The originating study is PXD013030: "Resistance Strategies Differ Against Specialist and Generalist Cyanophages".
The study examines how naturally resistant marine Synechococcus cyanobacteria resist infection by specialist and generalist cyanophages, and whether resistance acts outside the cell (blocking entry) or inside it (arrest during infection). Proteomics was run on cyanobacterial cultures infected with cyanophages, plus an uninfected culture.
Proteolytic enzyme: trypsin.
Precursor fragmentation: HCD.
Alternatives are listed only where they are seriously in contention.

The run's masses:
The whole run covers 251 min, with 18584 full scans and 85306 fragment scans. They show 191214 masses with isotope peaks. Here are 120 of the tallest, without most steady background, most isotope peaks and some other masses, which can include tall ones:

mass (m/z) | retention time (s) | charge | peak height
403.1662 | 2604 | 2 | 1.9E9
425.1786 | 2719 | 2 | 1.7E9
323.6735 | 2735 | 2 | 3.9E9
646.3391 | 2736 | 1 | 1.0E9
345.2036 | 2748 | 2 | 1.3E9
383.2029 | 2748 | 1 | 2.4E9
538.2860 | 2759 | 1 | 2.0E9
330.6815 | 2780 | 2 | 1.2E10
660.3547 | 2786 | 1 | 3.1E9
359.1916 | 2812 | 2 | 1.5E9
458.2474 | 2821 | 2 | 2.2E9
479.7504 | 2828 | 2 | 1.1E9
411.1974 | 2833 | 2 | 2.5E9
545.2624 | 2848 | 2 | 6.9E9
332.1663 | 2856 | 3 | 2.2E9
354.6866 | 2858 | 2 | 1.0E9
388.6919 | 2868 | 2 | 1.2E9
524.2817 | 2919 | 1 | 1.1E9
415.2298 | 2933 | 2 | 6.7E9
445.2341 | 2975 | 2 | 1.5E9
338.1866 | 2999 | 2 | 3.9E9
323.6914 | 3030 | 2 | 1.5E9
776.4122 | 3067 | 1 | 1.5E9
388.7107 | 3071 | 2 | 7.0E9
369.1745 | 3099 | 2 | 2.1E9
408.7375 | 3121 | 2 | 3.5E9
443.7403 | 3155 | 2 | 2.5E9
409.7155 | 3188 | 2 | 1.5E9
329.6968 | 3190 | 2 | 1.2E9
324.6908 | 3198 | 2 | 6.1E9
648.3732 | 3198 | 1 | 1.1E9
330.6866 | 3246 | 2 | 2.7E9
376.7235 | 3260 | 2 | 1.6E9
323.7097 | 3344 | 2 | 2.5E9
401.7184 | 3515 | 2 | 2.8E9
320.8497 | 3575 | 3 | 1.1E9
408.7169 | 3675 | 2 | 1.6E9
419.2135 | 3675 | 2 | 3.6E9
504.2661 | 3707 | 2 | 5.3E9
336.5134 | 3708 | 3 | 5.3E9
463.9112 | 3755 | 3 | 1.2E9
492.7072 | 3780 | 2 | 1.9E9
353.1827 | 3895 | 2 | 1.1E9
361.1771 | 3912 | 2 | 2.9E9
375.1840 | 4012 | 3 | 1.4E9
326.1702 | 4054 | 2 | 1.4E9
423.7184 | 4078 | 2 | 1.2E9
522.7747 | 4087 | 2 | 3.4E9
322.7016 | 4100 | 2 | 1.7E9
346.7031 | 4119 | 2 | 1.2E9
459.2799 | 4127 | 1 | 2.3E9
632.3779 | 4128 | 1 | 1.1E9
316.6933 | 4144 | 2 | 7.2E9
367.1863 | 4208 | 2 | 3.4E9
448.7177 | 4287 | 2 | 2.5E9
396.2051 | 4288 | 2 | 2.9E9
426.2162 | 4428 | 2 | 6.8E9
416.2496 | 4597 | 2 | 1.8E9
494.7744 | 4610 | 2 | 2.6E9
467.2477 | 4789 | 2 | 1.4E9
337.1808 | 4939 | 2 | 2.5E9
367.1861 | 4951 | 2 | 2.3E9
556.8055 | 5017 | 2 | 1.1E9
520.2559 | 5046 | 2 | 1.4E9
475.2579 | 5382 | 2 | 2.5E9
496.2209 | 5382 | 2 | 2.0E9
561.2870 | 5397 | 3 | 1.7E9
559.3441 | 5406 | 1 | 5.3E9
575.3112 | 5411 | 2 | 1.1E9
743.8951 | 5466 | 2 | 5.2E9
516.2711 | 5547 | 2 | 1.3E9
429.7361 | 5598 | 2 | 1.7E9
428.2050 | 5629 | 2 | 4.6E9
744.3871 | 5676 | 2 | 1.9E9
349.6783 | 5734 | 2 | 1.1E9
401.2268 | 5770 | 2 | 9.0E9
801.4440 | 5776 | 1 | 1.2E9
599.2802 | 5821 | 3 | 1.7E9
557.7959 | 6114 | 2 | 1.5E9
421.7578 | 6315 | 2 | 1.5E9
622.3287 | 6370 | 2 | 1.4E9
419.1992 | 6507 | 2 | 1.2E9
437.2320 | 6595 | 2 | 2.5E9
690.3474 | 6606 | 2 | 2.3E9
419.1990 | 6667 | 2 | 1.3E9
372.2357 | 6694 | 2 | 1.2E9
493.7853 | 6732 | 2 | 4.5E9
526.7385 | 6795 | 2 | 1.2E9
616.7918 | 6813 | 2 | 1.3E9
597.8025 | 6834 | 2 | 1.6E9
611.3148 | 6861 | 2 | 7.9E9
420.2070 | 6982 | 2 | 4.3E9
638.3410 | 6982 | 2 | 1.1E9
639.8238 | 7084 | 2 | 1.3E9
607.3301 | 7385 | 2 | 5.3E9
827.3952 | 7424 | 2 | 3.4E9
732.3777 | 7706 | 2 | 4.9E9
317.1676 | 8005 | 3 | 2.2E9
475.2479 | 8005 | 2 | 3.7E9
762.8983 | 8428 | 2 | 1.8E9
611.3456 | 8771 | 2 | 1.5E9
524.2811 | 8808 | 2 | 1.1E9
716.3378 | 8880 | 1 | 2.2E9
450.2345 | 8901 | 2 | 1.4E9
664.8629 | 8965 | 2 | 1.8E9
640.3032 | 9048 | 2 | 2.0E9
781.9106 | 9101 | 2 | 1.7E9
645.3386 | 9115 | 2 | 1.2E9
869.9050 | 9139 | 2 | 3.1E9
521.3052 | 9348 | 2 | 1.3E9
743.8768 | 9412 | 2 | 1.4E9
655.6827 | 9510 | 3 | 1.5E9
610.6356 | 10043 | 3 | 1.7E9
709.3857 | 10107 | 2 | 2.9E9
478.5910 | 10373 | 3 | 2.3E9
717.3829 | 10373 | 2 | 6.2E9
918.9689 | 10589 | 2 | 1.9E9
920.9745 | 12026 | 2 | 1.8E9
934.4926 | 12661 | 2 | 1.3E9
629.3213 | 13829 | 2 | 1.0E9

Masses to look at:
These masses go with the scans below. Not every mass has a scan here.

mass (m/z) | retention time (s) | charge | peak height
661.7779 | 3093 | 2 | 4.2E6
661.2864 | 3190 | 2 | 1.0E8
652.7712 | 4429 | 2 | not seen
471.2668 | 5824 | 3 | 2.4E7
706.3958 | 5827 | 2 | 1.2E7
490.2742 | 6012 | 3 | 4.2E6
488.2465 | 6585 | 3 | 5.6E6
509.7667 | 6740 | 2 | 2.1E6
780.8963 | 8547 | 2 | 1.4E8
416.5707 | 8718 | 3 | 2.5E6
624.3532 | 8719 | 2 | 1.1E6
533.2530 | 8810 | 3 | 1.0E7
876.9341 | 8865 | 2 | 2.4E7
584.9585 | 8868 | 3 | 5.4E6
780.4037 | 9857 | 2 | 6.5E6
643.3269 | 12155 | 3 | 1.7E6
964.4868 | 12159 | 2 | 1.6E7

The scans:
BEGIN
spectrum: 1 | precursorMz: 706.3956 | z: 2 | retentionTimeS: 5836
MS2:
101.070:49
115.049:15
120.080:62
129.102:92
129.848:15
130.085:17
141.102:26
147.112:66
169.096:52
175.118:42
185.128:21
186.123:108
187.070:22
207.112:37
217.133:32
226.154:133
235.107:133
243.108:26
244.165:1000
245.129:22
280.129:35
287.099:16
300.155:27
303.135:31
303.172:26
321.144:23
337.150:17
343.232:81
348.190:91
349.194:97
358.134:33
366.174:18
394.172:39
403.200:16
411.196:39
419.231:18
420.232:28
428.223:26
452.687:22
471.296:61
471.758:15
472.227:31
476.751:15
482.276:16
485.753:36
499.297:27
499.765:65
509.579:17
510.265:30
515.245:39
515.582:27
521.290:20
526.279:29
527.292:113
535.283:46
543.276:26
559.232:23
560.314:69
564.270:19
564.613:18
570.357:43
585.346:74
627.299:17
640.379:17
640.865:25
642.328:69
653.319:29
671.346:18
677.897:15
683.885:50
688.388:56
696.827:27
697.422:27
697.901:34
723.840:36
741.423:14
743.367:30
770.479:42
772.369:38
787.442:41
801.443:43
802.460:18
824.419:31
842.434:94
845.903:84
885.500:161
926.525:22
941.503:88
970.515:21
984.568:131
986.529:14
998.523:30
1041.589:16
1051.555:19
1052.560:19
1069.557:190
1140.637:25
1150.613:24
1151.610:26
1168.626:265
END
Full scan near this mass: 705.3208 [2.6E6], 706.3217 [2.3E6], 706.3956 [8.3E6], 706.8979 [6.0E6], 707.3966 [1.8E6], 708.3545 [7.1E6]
Assigned peaks: 147.112 y1+, 244.165 y2+, 343.232 y3+, 570.357 y6+, 770.479 y8+, 885.500 y9+, 984.568 y10+, 585.346 y11++, 115.049 b2+, 243.108 b3+, 428.223 b4+, 527.292 b5+, 743.367 b7+, 842.434 b8+, 941.503 b9+, 998.523 b10+, 499.765 b10++, 1069.557 b11+, 535.283 b11++, 1168.626 b12+, 129.102 y1-H2O+, 130.085 y1-NH3+, 226.154 y2-H2O+, 640.865 y12-NH3++, 411.196 b4-NH3+, 510.265 b5-NH3+, 824.419 b8-H2O+, 1051.555 b11-H2O+, 526.279 b11-H2O++, 1150.613 b12-H2O+, 1151.610 b12-NH3+, 499.297 a5+, 1140.637 a12+, 101.070 imm. Q, 1052.560 b11-H2O+ isotope
Proposed peptide: GGQK(+57.02)VDTVVGAVPK (prob. 0.90)

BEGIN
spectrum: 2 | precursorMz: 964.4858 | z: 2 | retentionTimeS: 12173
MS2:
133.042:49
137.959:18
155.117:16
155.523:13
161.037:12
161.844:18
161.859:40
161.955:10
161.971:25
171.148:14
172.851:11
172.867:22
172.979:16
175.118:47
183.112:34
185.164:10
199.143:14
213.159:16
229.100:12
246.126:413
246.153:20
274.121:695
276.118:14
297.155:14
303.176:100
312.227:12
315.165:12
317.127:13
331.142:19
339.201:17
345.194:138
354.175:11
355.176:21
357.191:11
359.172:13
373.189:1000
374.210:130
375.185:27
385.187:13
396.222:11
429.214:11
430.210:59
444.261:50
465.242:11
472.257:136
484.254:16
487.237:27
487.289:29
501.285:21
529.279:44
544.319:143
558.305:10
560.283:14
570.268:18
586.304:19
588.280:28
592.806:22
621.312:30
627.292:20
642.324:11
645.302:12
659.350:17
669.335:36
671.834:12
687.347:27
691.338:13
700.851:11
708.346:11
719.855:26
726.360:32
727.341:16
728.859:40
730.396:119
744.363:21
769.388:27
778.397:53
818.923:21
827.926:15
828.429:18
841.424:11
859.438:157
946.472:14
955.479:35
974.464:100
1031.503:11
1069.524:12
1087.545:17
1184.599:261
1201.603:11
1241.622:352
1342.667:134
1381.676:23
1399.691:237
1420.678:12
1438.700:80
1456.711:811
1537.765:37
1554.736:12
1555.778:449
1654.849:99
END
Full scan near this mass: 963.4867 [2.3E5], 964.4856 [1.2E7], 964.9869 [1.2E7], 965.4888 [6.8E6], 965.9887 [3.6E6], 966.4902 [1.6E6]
Assigned peaks: 175.118 y1+, 246.153 y2+, 303.176 y3+, 374.210 y4+, 544.319 y6+, 730.396 y7+, 859.438 y8+, 974.464 y9+, 1087.545 y10+, 1184.599 y11+, 592.806 y11++, 1241.622 y12+, 621.312 y12++, 1342.667 y13+, 671.834 y13++, 1399.691 y14+, 1456.711 y15+, 728.859 y15++, 1555.778 y16+, 778.397 y16++, 1654.849 y17+, 827.926 y17++, 274.121 b2+, 373.189 b3+, 472.257 b4+, 529.279 b5+, 586.304 b6+, 687.347 b7+, 744.363 b8+, 841.424 b9+, 1069.524 b11+, 1381.676 y14-H2O+, 691.338 y14-H2O++, 1438.700 y15-H2O+, 719.855 y15-H2O++, 1537.765 y16-H2O+, 769.388 y16-H2O++, 818.923 y17-H2O++, 355.176 b3-H2O+, 669.335 b7-H2O+, 726.360 b8-H2O+, 133.042 a1+, 246.126 a2+, 345.194 a3+, 444.261 a4+, 501.285 a5+, 558.305 a6+, 659.350 a7+, 955.479 p-H2O++, 171.148 int VV-CO, 185.164 int LV-CO, 199.143 int VV, 213.159 int LV, 312.227 int LVV, 315.165 int VGGT, 357.191 int WGI, 828.429 y17++ isotope
Proposed peptide: C(+57.02)LVVGGTGPLDEWGIAGAR (prob. 0.99)

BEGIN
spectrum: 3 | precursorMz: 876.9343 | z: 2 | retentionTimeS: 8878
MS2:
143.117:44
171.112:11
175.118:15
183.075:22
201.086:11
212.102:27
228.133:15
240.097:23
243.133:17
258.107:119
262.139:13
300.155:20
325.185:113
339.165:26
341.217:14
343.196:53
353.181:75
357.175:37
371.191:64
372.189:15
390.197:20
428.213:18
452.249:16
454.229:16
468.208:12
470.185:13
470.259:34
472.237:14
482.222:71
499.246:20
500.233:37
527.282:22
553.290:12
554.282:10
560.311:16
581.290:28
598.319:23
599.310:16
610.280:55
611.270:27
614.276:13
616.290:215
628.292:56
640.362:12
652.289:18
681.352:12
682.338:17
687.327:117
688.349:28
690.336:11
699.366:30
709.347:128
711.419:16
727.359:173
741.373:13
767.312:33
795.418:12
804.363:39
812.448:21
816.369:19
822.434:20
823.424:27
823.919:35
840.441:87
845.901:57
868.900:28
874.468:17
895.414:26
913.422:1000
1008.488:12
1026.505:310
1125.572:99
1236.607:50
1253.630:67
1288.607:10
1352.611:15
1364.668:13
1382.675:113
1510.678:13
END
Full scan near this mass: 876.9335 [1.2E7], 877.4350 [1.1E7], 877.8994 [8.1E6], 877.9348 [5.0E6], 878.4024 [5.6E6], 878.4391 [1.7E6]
Assigned peaks: 262.139 y2+, 390.197 y3+, 616.290 y5+, 687.327 y6+, 816.369 y7+, 913.422 y8+, 1026.505 y9+, 1125.572 y10+, 1253.630 y11+, 1382.675 y12+, 201.086 b2+, 258.107 b3+, 371.191 b4+, 500.233 b5+, 628.292 b6+, 727.359 b7+, 840.441 b8+, 372.189 y3-H2O+, 895.414 y8-H2O+, 1008.488 y9-H2O+, 554.282 y10-H2O++, 1236.607 y11-NH3+, 1364.668 y12-H2O+, 183.075 b2-H2O+, 240.097 b3-H2O+, 353.181 b4-H2O+, 482.222 b5-H2O+, 610.280 b6-H2O+, 611.270 b6-NH3+, 709.347 b7-H2O+, 822.434 b8-H2O+, 343.196 a4+, 472.237 a5+, 699.366 a7+, 812.448 a8+, 143.117 int GI-CO, 171.112 int GI, 228.133 int QV, 243.133 int IE, 300.155 int GIE, 339.165 int EQV-H2O, 341.217 int QVI, 357.175 int EQV, 428.213 int GIEQ, 470.185 int PEQD, 470.259 int IEQV, 652.289 int PEAPEQ
Proposed peptide: EAGIEQVIPEAPEQDK (prob. 0.99)
Likely interfering peptide: FPSASDM(+15.99)ESVQGSIQR/2 at m/z 877.90, with 175.118 y1+, 560.311 y5+, 874.468 y8+, 1352.611 y12+, 1510.678 y14+

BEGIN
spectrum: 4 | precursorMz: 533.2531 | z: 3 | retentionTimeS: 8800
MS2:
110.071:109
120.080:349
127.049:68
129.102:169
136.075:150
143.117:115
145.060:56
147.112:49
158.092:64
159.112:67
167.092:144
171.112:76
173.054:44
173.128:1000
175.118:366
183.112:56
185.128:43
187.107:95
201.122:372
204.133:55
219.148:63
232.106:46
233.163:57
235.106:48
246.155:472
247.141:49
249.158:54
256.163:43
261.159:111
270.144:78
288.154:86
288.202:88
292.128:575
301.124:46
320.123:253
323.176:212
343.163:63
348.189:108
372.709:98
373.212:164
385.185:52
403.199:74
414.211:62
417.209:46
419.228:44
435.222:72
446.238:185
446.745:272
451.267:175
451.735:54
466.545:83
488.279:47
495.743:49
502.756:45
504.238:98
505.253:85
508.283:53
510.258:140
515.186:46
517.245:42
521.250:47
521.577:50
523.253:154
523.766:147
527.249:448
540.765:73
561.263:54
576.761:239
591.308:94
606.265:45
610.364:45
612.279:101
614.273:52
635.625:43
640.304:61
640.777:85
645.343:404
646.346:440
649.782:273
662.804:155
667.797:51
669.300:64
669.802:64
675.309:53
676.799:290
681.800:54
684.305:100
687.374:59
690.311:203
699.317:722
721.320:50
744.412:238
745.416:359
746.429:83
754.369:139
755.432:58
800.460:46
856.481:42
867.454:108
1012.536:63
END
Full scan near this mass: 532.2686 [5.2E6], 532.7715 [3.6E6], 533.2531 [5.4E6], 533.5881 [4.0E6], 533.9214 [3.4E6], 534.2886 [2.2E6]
Assigned peaks: 175.118 y1+, 246.155 y2+, 446.238 y4+, 606.265 y11++, 649.782 y12++, 699.317 y13++, 466.545 y13+++, 504.238 y14+++, 201.122 b2+, 158.092 y1-NH3+, 640.777 y12-H2O++, 690.311 y13-H2O++, 183.112 b2-H2O+, 173.128 a2+, 527.249 p-H2O+++
Proposed peptide: SIVSNSIINADAEAR with a calcium ion in place of two protons (+37.947 Da) (unlocalised) (prob. 0.40)

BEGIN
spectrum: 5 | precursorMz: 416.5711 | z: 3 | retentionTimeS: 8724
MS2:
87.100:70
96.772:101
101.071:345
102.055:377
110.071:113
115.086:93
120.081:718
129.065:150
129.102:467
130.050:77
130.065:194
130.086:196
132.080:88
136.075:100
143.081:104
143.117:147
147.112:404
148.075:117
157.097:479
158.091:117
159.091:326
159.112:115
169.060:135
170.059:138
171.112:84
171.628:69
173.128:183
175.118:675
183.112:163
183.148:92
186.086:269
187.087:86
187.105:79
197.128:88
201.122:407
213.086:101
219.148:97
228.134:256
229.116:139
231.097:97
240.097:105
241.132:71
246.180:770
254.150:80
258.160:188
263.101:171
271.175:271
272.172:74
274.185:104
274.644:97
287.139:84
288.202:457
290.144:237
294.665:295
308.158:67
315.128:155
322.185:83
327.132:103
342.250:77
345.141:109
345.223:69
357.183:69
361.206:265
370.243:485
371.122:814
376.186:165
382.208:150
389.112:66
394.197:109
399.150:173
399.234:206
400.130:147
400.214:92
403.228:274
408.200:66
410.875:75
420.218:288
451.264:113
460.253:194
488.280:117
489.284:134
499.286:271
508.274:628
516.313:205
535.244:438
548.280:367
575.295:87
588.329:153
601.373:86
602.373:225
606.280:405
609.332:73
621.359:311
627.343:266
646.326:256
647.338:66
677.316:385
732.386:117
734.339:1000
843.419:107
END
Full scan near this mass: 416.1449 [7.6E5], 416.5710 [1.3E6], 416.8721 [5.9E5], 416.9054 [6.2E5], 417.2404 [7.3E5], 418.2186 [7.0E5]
Assigned peaks: 147.112 y1+, 246.180 y2+, 361.206 y3+, 508.274 y4+, 621.359 y5+, 271.175 b3+, 370.243 b4+, 499.286 b5+, 627.343 b6+, 129.102 y1-H2O+, 130.086 y1-NH3+, 732.386 y6-NH3+, 183.112 b2-NH3+, 254.150 b3-NH3+, 609.332 b6-H2O+, 342.250 a4+, 376.186 int LFD, 101.071 imm. Q, 102.055 imm. E, 120.081 imm. F
Proposed peptide: KAAVEQLFDVK (prob. 0.99)

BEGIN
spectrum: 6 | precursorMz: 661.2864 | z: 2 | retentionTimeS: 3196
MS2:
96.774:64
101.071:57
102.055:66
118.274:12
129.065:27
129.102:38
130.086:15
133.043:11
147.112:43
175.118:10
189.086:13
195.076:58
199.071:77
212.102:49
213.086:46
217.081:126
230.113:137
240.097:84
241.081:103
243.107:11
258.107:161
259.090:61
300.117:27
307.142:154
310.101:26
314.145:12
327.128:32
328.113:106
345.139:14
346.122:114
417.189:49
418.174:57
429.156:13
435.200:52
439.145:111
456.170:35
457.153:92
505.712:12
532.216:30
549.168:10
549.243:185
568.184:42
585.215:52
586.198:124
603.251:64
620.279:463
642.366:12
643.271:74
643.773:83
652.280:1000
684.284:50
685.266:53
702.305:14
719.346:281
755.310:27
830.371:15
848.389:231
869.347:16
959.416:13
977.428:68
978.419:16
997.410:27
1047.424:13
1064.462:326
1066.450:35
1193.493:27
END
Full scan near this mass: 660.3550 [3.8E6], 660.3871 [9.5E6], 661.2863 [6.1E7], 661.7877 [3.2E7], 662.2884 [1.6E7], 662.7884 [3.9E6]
Assigned peaks: 147.112 y1+, 307.142 y2+, 435.200 y3+, 549.243 y4+, 620.279 y5+, 719.346 y6+, 848.389 y7+, 977.428 y8+, 1064.462 y9+, 258.107 b2+, 345.139 b3+, 129.102 y1-H2O+, 130.086 y1-NH3+, 417.189 y3-H2O+, 418.174 y3-NH3+, 532.216 y4-NH3+, 603.251 y5-NH3+, 830.371 y7-H2O+, 959.416 y8-H2O+, 240.097 b2-H2O+, 241.081 b2-NH3+, 327.128 b3-H2O+, 328.113 b3-NH3+, 456.170 b4-H2O+, 457.153 b4-NH3+, 585.215 b5-H2O+, 586.198 b5-NH3+, 684.284 b6-H2O+, 685.266 b6-NH3+, 755.310 b7-H2O+, 997.410 b9-H2O+, 101.071 a1+, 230.113 a2+, 652.280 p-H2O++, 189.086 int ES-CO, 199.071 int ES-H2O, 217.081 int ES, 243.107 int NQ, 259.090 int EE, 314.145 int ANQ, 346.122 int ESE, 102.055 imm. E, 133.043 imm. C(cam)
Proposed peptide: QESEEVANQC(+57.02)K (prob. 0.99)

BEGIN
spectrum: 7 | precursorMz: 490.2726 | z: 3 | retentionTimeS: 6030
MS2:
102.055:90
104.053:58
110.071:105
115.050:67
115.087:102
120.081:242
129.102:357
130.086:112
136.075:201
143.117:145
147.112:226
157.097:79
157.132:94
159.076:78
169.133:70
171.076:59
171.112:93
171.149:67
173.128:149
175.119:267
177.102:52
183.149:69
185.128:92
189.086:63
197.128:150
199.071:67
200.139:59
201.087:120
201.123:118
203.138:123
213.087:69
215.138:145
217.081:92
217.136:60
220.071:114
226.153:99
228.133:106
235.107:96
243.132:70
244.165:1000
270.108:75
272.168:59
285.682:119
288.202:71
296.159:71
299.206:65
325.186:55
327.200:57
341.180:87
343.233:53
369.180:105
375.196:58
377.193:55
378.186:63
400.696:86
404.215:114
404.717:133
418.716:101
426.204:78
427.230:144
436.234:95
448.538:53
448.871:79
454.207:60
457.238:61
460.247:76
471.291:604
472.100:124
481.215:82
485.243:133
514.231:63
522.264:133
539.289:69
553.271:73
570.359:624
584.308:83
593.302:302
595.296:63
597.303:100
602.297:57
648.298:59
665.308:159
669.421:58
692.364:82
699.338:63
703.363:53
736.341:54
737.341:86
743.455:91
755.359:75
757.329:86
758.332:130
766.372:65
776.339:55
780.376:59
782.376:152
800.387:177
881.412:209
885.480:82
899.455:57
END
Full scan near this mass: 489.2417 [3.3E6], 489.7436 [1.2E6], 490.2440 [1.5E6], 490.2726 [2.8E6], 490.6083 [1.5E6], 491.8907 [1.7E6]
Against scan 1, the neutral mass is about 57.02 Da heavier. Shared peaks include that scan's b2+, y1+, y2+, y3+ and y6+. Shifted by that mass: that scan's b4+ to 485.243, b5+ to 584.308, b7+ to 800.387, b8+ to 899.455.
Assigned peaks: 147.112 y1+, 244.165 y2+, 343.233 y3+, 471.291 y5+, 570.359 y6+, 285.682 y6++, 669.421 y7+, 115.050 b2+, 485.243 b4+, 584.308 b5+, 699.338 b6+, 800.387 b7+, 400.696 b7++, 899.455 b8+, 129.102 y1-H2O+, 130.086 y1-NH3+, 226.153 y2-H2O+, 782.376 b7-H2O+, 457.238 a4+, 228.133 int VGA, 325.186 int GAVP, 327.200 int VVGA
Proposed peptide: GGQK(+114.03)VDTVVGAVPK (prob. 0.60)

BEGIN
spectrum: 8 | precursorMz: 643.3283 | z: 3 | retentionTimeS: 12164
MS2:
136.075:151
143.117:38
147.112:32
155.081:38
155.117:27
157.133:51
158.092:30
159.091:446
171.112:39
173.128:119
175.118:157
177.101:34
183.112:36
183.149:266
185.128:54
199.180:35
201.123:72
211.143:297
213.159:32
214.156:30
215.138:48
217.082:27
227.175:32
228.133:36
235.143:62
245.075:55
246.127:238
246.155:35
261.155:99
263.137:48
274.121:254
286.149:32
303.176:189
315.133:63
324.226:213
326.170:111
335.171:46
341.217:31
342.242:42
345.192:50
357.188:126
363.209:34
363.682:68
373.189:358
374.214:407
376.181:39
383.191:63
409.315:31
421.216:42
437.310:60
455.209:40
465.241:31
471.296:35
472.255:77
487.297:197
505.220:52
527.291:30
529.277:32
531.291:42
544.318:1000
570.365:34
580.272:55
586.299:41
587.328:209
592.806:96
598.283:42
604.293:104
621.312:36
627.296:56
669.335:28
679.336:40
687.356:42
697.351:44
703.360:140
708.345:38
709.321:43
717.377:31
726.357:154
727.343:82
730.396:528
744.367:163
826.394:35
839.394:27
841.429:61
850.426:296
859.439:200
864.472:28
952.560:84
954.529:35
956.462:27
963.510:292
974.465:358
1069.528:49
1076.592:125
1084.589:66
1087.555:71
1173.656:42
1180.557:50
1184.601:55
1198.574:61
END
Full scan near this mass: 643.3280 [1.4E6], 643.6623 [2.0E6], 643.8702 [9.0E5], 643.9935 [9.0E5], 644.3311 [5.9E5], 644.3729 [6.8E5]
The same neutral mass as scan 2, in a different charge state and at about the same time. The peaks in common include scan 2's y6+, y7+, y8+, y9+, y10+, y11+, y11++ and y12++.
Assigned peaks: 175.118 y1+, 246.155 y2+, 303.176 y3+, 374.214 y4+, 487.297 y5+, 544.318 y6+, 730.396 y7+, 859.439 y8+, 974.465 y9+, 1087.555 y10+, 1184.601 y11+, 592.806 y11++, 621.312 y12++, 274.121 b2+, 373.189 b3+, 472.255 b4+, 529.277 b5+, 586.299 b6+, 744.367 b8+, 1069.528 b11+, 1198.574 b12+, 158.092 y1-NH3+, 286.149 y3-NH3+, 357.188 y4-NH3+, 527.291 y6-NH3+, 421.216 y8-H2O++, 956.462 y9-H2O+, 669.335 b7-H2O+, 726.357 b8-H2O+, 1180.557 b12-H2O+, 246.127 a2+, 345.192 a3+, 143.117 int GI-CO, 155.081 int GP, 157.133 int IA-CO, 171.112 int GI, 183.149 int PL-CO, 185.128 int IA, 211.143 int PL, 213.159 int LV, 217.082 int DE-CO, 245.075 int DE, 326.170 int PLD, 383.191 int GPLD, 455.209 int PLDE, 159.091 imm. W
Proposed peptide: C(+57.02)LVVGGTGPLDEWGIAGAR (prob. 0.99)

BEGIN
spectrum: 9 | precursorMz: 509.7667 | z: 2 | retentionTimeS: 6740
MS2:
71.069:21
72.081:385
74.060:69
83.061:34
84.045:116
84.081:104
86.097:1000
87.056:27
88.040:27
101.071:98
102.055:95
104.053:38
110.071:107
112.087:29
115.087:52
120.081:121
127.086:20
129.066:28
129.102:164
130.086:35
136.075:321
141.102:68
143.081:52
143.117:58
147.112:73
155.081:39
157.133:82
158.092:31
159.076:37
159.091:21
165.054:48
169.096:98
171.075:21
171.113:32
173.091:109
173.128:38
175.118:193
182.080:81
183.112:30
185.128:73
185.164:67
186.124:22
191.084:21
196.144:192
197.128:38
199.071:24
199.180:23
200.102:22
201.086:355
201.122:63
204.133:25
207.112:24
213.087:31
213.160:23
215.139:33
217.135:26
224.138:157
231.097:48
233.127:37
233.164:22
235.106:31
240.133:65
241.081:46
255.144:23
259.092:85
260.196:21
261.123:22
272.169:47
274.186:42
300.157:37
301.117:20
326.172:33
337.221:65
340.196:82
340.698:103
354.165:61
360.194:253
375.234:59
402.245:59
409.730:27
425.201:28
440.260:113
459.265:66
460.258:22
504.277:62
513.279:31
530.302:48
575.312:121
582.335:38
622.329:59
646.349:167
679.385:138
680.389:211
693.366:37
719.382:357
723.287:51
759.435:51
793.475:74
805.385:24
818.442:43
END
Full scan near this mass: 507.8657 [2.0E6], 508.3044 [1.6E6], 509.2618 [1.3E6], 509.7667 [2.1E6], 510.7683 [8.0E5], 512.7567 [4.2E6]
Assigned peaks: 175.118 y1+, 402.245 y3+, 459.265 y4+, 622.329 y5+, 719.382 y6+, 360.194 y6++, 818.442 y7+, 409.730 y7++, 201.086 b2+, 300.157 b3+, 158.092 y1-NH3+, 173.091 a2+, 326.172 int EVP, 72.081 imm. V, 84.045 imm. E-H2O, 86.097 imm. L/I, 87.056 imm. N, 102.055 imm. E, 112.087 imm. R-NH3, 136.075 imm. Y
Proposed peptide: AEVPYGLNR (prob. 0.98)

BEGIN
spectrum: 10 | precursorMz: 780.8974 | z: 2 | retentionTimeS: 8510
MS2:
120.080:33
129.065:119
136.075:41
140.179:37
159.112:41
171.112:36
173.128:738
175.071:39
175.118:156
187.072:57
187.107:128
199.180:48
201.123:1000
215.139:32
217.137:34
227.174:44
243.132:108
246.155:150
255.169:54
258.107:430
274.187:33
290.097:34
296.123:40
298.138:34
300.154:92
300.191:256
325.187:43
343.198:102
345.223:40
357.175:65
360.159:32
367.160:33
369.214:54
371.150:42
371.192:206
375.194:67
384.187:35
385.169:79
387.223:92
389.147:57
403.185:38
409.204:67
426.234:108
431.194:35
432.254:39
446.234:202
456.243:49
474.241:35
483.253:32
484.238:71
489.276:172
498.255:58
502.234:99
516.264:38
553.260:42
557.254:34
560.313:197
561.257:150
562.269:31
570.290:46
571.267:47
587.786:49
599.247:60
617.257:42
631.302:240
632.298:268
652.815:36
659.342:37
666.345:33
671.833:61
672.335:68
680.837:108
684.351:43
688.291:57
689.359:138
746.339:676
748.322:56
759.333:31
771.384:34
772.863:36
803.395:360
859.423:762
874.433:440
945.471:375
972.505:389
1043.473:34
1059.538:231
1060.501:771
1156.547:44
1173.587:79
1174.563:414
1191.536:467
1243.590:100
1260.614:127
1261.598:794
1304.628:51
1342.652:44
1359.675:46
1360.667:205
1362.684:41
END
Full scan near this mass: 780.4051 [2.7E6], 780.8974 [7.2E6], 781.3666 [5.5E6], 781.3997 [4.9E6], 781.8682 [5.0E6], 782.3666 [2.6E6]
Assigned peaks: 175.118 y1+, 246.155 y2+, 375.194 y3+, 446.234 y4+, 561.257 y5+, 632.298 y6+, 746.339 y7+, 859.423 y8+, 972.505 y9+, 1059.538 y10+, 1174.563 y11+, 587.786 y11++, 1261.598 y12+, 631.302 y12++, 1360.667 y13+, 680.837 y13++, 201.123 b2+, 300.191 b3+, 387.223 b4+, 1156.547 y11-H2O+, 1243.590 y12-H2O+, 1342.652 y13-H2O+, 671.833 y13-H2O++, 369.214 b4-H2O+, 484.238 b5-H2O+, 571.267 b6-H2O+, 684.351 b7-H2O+, 173.128 a2+, 159.112 int VS-CO, 187.072 int AD, 187.107 int VS, 199.180 int II-CO, 227.174 int II, 258.107 int ADA, 290.097 int SN(+0.98)S, 672.335 y13-H2O++ isotope
Proposed peptide: SIVSN(+0.98)SIINADAEAR (prob. 0.99)

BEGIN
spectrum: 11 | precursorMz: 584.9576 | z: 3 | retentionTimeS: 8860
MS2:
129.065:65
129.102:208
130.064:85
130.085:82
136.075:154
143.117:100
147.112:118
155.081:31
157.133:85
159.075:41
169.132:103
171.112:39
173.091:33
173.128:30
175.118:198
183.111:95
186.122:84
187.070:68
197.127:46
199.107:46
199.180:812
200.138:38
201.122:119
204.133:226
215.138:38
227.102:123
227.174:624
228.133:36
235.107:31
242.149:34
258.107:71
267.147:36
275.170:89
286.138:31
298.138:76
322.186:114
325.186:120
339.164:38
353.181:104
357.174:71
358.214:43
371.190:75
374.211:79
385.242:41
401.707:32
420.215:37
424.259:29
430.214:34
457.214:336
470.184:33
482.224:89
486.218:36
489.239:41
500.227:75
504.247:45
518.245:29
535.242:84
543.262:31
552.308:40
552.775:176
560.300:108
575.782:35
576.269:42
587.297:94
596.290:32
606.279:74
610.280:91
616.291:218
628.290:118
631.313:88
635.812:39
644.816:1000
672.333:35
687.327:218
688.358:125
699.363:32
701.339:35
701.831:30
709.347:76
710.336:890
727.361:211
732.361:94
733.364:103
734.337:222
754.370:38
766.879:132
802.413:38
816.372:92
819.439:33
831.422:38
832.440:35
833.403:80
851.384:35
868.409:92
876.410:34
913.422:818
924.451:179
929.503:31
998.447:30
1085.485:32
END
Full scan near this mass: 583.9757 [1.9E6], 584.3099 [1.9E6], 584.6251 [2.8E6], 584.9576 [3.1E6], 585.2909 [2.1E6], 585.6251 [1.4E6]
The same neutral mass as scan 3, in a different charge state and at about the same time. The peaks in common include scan 3's b3+, b4+, b6+, b7+, y5+, y6+, y7+ and y8+.
Assigned peaks: 147.112 y1+, 616.291 y5+, 687.327 y6+, 816.372 y7+, 913.422 y8+, 457.214 y8++, 258.107 b3+, 371.190 b4+, 628.290 b6+, 727.361 b7+, 129.102 y1-H2O+, 130.085 y1-NH3+, 353.181 b4-H2O+, 482.224 b5-H2O+, 610.280 b6-H2O+, 709.347 b7-H2O+, 710.336 b7-NH3+, 173.091 a2+, 699.363 a7+, 242.149 int AGI, 298.138 int PEA, 339.164 int EQV-H2O, 357.174 int EQV, 470.184 int PEQD
Proposed peptide: EAGIEQVIPEAPEQDK (prob. 0.99)

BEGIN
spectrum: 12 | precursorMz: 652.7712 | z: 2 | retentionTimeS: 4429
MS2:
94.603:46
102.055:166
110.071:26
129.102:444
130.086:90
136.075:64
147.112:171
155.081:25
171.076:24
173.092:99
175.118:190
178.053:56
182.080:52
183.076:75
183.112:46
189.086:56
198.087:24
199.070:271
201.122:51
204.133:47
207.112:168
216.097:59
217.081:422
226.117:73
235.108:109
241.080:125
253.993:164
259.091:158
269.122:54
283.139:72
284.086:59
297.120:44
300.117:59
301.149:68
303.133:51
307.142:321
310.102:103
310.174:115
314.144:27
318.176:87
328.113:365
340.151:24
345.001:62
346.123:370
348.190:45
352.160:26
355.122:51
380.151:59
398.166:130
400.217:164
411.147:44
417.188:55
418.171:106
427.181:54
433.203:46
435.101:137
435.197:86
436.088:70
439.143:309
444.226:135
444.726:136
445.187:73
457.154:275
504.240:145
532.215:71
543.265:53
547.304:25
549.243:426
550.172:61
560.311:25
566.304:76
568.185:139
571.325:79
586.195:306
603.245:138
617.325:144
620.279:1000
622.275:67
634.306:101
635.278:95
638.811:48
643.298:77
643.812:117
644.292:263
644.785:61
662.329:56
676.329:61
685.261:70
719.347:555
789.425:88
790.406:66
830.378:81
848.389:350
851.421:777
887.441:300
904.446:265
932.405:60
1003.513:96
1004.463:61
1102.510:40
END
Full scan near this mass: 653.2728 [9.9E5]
Compared with scan 6, the neutral mass is about 17.03 Da lighter. Recurring here: scan 6's y1+, y2+, y3+, y4+, y5+, y6+ and y7+. Shifted by that mass: that scan's b2+ to 241.080, b3+ to 328.113.
Assigned peaks: 147.112 y1+, 307.142 y2+, 435.197 y3+, 549.243 y4+, 620.279 y5+, 719.347 y6+, 848.389 y7+, 241.080 b2+, 328.113 b3+, 457.154 b4+, 586.195 b5+, 685.261 b6+, 129.102 y1-H2O+, 130.086 y1-NH3+, 417.188 y3-H2O+, 418.171 y3-NH3+, 532.215 y4-NH3+, 830.378 y7-H2O+, 310.102 b3-H2O+, 439.143 b4-H2O+, 568.185 b5-H2O+, 300.117 a3+, 314.144 int ANQ, 346.123 int ESE, 445.187 int SEEV, 102.055 imm. E
Proposed peptide: (-17.03)-QESEEVANQC(+57.02)K (prob. 0.99)

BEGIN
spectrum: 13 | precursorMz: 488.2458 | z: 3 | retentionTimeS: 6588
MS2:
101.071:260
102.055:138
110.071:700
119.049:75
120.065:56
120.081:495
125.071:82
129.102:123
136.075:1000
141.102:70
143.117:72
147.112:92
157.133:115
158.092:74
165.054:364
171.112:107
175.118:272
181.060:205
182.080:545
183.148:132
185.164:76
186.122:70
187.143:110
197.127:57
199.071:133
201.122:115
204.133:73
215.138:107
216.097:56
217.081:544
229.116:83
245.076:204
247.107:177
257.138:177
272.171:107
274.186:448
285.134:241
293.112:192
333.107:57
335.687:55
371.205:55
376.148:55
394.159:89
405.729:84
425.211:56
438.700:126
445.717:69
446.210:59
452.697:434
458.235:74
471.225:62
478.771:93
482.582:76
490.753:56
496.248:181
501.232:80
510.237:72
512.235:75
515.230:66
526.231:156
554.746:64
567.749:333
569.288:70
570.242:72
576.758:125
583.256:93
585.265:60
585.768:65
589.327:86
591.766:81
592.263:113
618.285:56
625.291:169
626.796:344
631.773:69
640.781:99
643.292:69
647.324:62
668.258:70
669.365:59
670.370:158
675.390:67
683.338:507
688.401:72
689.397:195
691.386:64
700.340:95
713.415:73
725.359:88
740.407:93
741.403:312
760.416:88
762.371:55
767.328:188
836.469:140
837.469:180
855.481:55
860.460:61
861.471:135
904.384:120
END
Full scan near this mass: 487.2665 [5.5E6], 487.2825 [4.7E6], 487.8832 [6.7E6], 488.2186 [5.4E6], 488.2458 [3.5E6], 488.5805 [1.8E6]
Assigned peaks: no assignments
Proposed peptide: no peptide assigned

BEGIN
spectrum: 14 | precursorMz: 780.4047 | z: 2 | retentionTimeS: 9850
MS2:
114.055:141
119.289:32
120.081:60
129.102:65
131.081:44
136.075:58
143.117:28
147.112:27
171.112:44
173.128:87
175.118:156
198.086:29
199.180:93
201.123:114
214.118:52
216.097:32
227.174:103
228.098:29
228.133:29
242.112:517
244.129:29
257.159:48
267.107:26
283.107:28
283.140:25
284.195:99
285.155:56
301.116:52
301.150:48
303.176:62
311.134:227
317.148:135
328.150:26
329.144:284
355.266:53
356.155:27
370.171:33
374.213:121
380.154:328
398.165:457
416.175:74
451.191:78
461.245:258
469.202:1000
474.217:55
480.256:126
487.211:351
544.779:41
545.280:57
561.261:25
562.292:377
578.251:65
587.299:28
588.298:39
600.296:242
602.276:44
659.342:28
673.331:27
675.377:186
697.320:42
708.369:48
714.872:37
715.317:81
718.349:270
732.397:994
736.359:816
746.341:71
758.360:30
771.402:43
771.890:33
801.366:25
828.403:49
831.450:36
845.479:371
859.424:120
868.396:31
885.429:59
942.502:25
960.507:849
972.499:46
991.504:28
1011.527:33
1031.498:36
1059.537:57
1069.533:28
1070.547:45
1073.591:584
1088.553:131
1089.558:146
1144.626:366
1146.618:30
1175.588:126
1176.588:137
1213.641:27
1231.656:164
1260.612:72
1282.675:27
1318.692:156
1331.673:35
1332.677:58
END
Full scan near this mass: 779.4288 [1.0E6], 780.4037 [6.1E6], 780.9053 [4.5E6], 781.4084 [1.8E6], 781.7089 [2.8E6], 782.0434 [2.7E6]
Compared with scan 10, this peptide measures about 0.99 Da lighter. Shared peaks include that scan's b2+, y1+, y5+, y7+, y8+, y9+ and y10+. Shifted by that mass, divided by the ion's charge: that scan's y11++ to 587.299, y12+ to 1260.612.
Assigned peaks: 175.118 y1+, 561.261 y5+, 746.341 y7+, 859.424 y8+, 972.499 y9+, 1059.537 y10+, 587.299 y11++, 1260.612 y12+, 201.123 b2+, 588.298 b6+, 173.128 a2+, 771.402 p-H2O++, 771.890 p-NH3++
Proposed peptide: SIVSNSIINADAEAR (prob. 0.90)

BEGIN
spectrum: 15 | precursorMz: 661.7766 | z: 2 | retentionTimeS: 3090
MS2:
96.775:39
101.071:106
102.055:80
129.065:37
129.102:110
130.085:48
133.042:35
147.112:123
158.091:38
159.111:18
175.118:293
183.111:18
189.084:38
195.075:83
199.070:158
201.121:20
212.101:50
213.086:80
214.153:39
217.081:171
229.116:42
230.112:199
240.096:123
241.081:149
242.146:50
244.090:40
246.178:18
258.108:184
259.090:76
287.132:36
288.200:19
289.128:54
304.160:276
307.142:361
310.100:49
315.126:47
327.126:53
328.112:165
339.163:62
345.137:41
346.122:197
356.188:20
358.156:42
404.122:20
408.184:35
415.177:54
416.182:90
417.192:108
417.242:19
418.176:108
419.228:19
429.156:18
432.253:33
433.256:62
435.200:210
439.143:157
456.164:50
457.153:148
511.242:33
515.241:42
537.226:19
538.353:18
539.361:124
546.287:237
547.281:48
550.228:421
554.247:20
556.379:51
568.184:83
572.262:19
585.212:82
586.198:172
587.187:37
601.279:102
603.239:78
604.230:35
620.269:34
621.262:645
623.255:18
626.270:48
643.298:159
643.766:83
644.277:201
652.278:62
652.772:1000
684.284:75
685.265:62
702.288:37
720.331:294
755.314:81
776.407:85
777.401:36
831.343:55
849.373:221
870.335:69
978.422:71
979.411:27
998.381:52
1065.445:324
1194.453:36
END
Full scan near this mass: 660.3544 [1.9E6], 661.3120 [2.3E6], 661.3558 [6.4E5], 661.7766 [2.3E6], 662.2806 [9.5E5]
Against scan 6, this peptide measures about 0.98 Da heavier. Recurring here: that scan's b2+, b3+, y1+, y2+ and y3+. Shifted by that mass: that scan's y4+ to 550.228, y5+ to 621.262, y6+ to 720.331, y7+ to 849.373, y8+ to 978.422.
Assigned peaks: 147.112 y1+, 307.142 y2+, 435.200 y3+, 550.228 y4+, 621.262 y5+, 720.331 y6+, 849.373 y7+, 978.422 y8+, 1065.445 y9+, 258.108 b2+, 345.137 b3+, 702.288 b6+, 129.102 y1-H2O+, 130.085 y1-NH3+, 417.192 y3-H2O+, 418.176 y3-NH3+, 416.182 y7-H2O++, 240.096 b2-H2O+, 241.081 b2-NH3+, 327.126 b3-H2O+, 328.112 b3-NH3+, 457.153 b4-NH3+, 585.212 b5-H2O+, 586.198 b5-NH3+, 684.284 b6-H2O+, 685.265 b6-NH3+, 755.314 b7-H2O+, 870.335 b8-H2O+, 101.071 a1+, 230.112 a2+, 652.772 p-H2O++, 189.084 int ES-CO, 199.070 int ES-H2O, 201.121 int EV-CO, 217.081 int ES, 229.116 int EV, 244.090 int N(+0.98)Q, 259.090 int EE, 315.126 int AN(+0.98)Q, 346.122 int ESE, 358.156 int EEV, 404.122 int N(+0.98)QC(+57.02), 415.177 int EVAN(+0.98), 102.055 imm. E, 133.042 imm. C(cam)
Proposed peptide: QESEEVAN(+0.98)QC(+57.02)K (prob. 0.99)

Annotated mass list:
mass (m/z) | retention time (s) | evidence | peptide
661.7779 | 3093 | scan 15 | QESEEVAN(+0.98)QC(+57.02)K
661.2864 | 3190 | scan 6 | QESEEVANQC(+57.02)K
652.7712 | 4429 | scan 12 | (-17.03)-QESEEVANQC(+57.02)K
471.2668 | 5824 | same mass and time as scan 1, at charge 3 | GGQK(+57.02)VDTVVGAVPK
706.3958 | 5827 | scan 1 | GGQK(+57.02)VDTVVGAVPK
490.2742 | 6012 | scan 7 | GGQK(+114.03)VDTVVGAVPK (uncertain)
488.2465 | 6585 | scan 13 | unassigned
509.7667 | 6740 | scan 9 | AEVPYGLNR
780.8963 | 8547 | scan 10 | SIVSN(+0.98)SIINADAEAR
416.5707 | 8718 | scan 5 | KAAVEQLFDVK
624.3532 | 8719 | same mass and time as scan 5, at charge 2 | KAAVEQLFDVK
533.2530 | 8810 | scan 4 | SIVSNSIINADAEAR with a calcium ion in place of two protons (+37.947 Da); the site is not settled (only a guess)
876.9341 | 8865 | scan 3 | EAGIEQVIPEAPEQDK
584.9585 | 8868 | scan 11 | EAGIEQVIPEAPEQDK
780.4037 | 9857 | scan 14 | SIVSNSIINADAEAR
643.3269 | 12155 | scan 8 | C(+57.02)LVVGGTGPLDEWGIAGAR
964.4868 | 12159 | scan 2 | C(+57.02)LVVGGTGPLDEWGIAGAR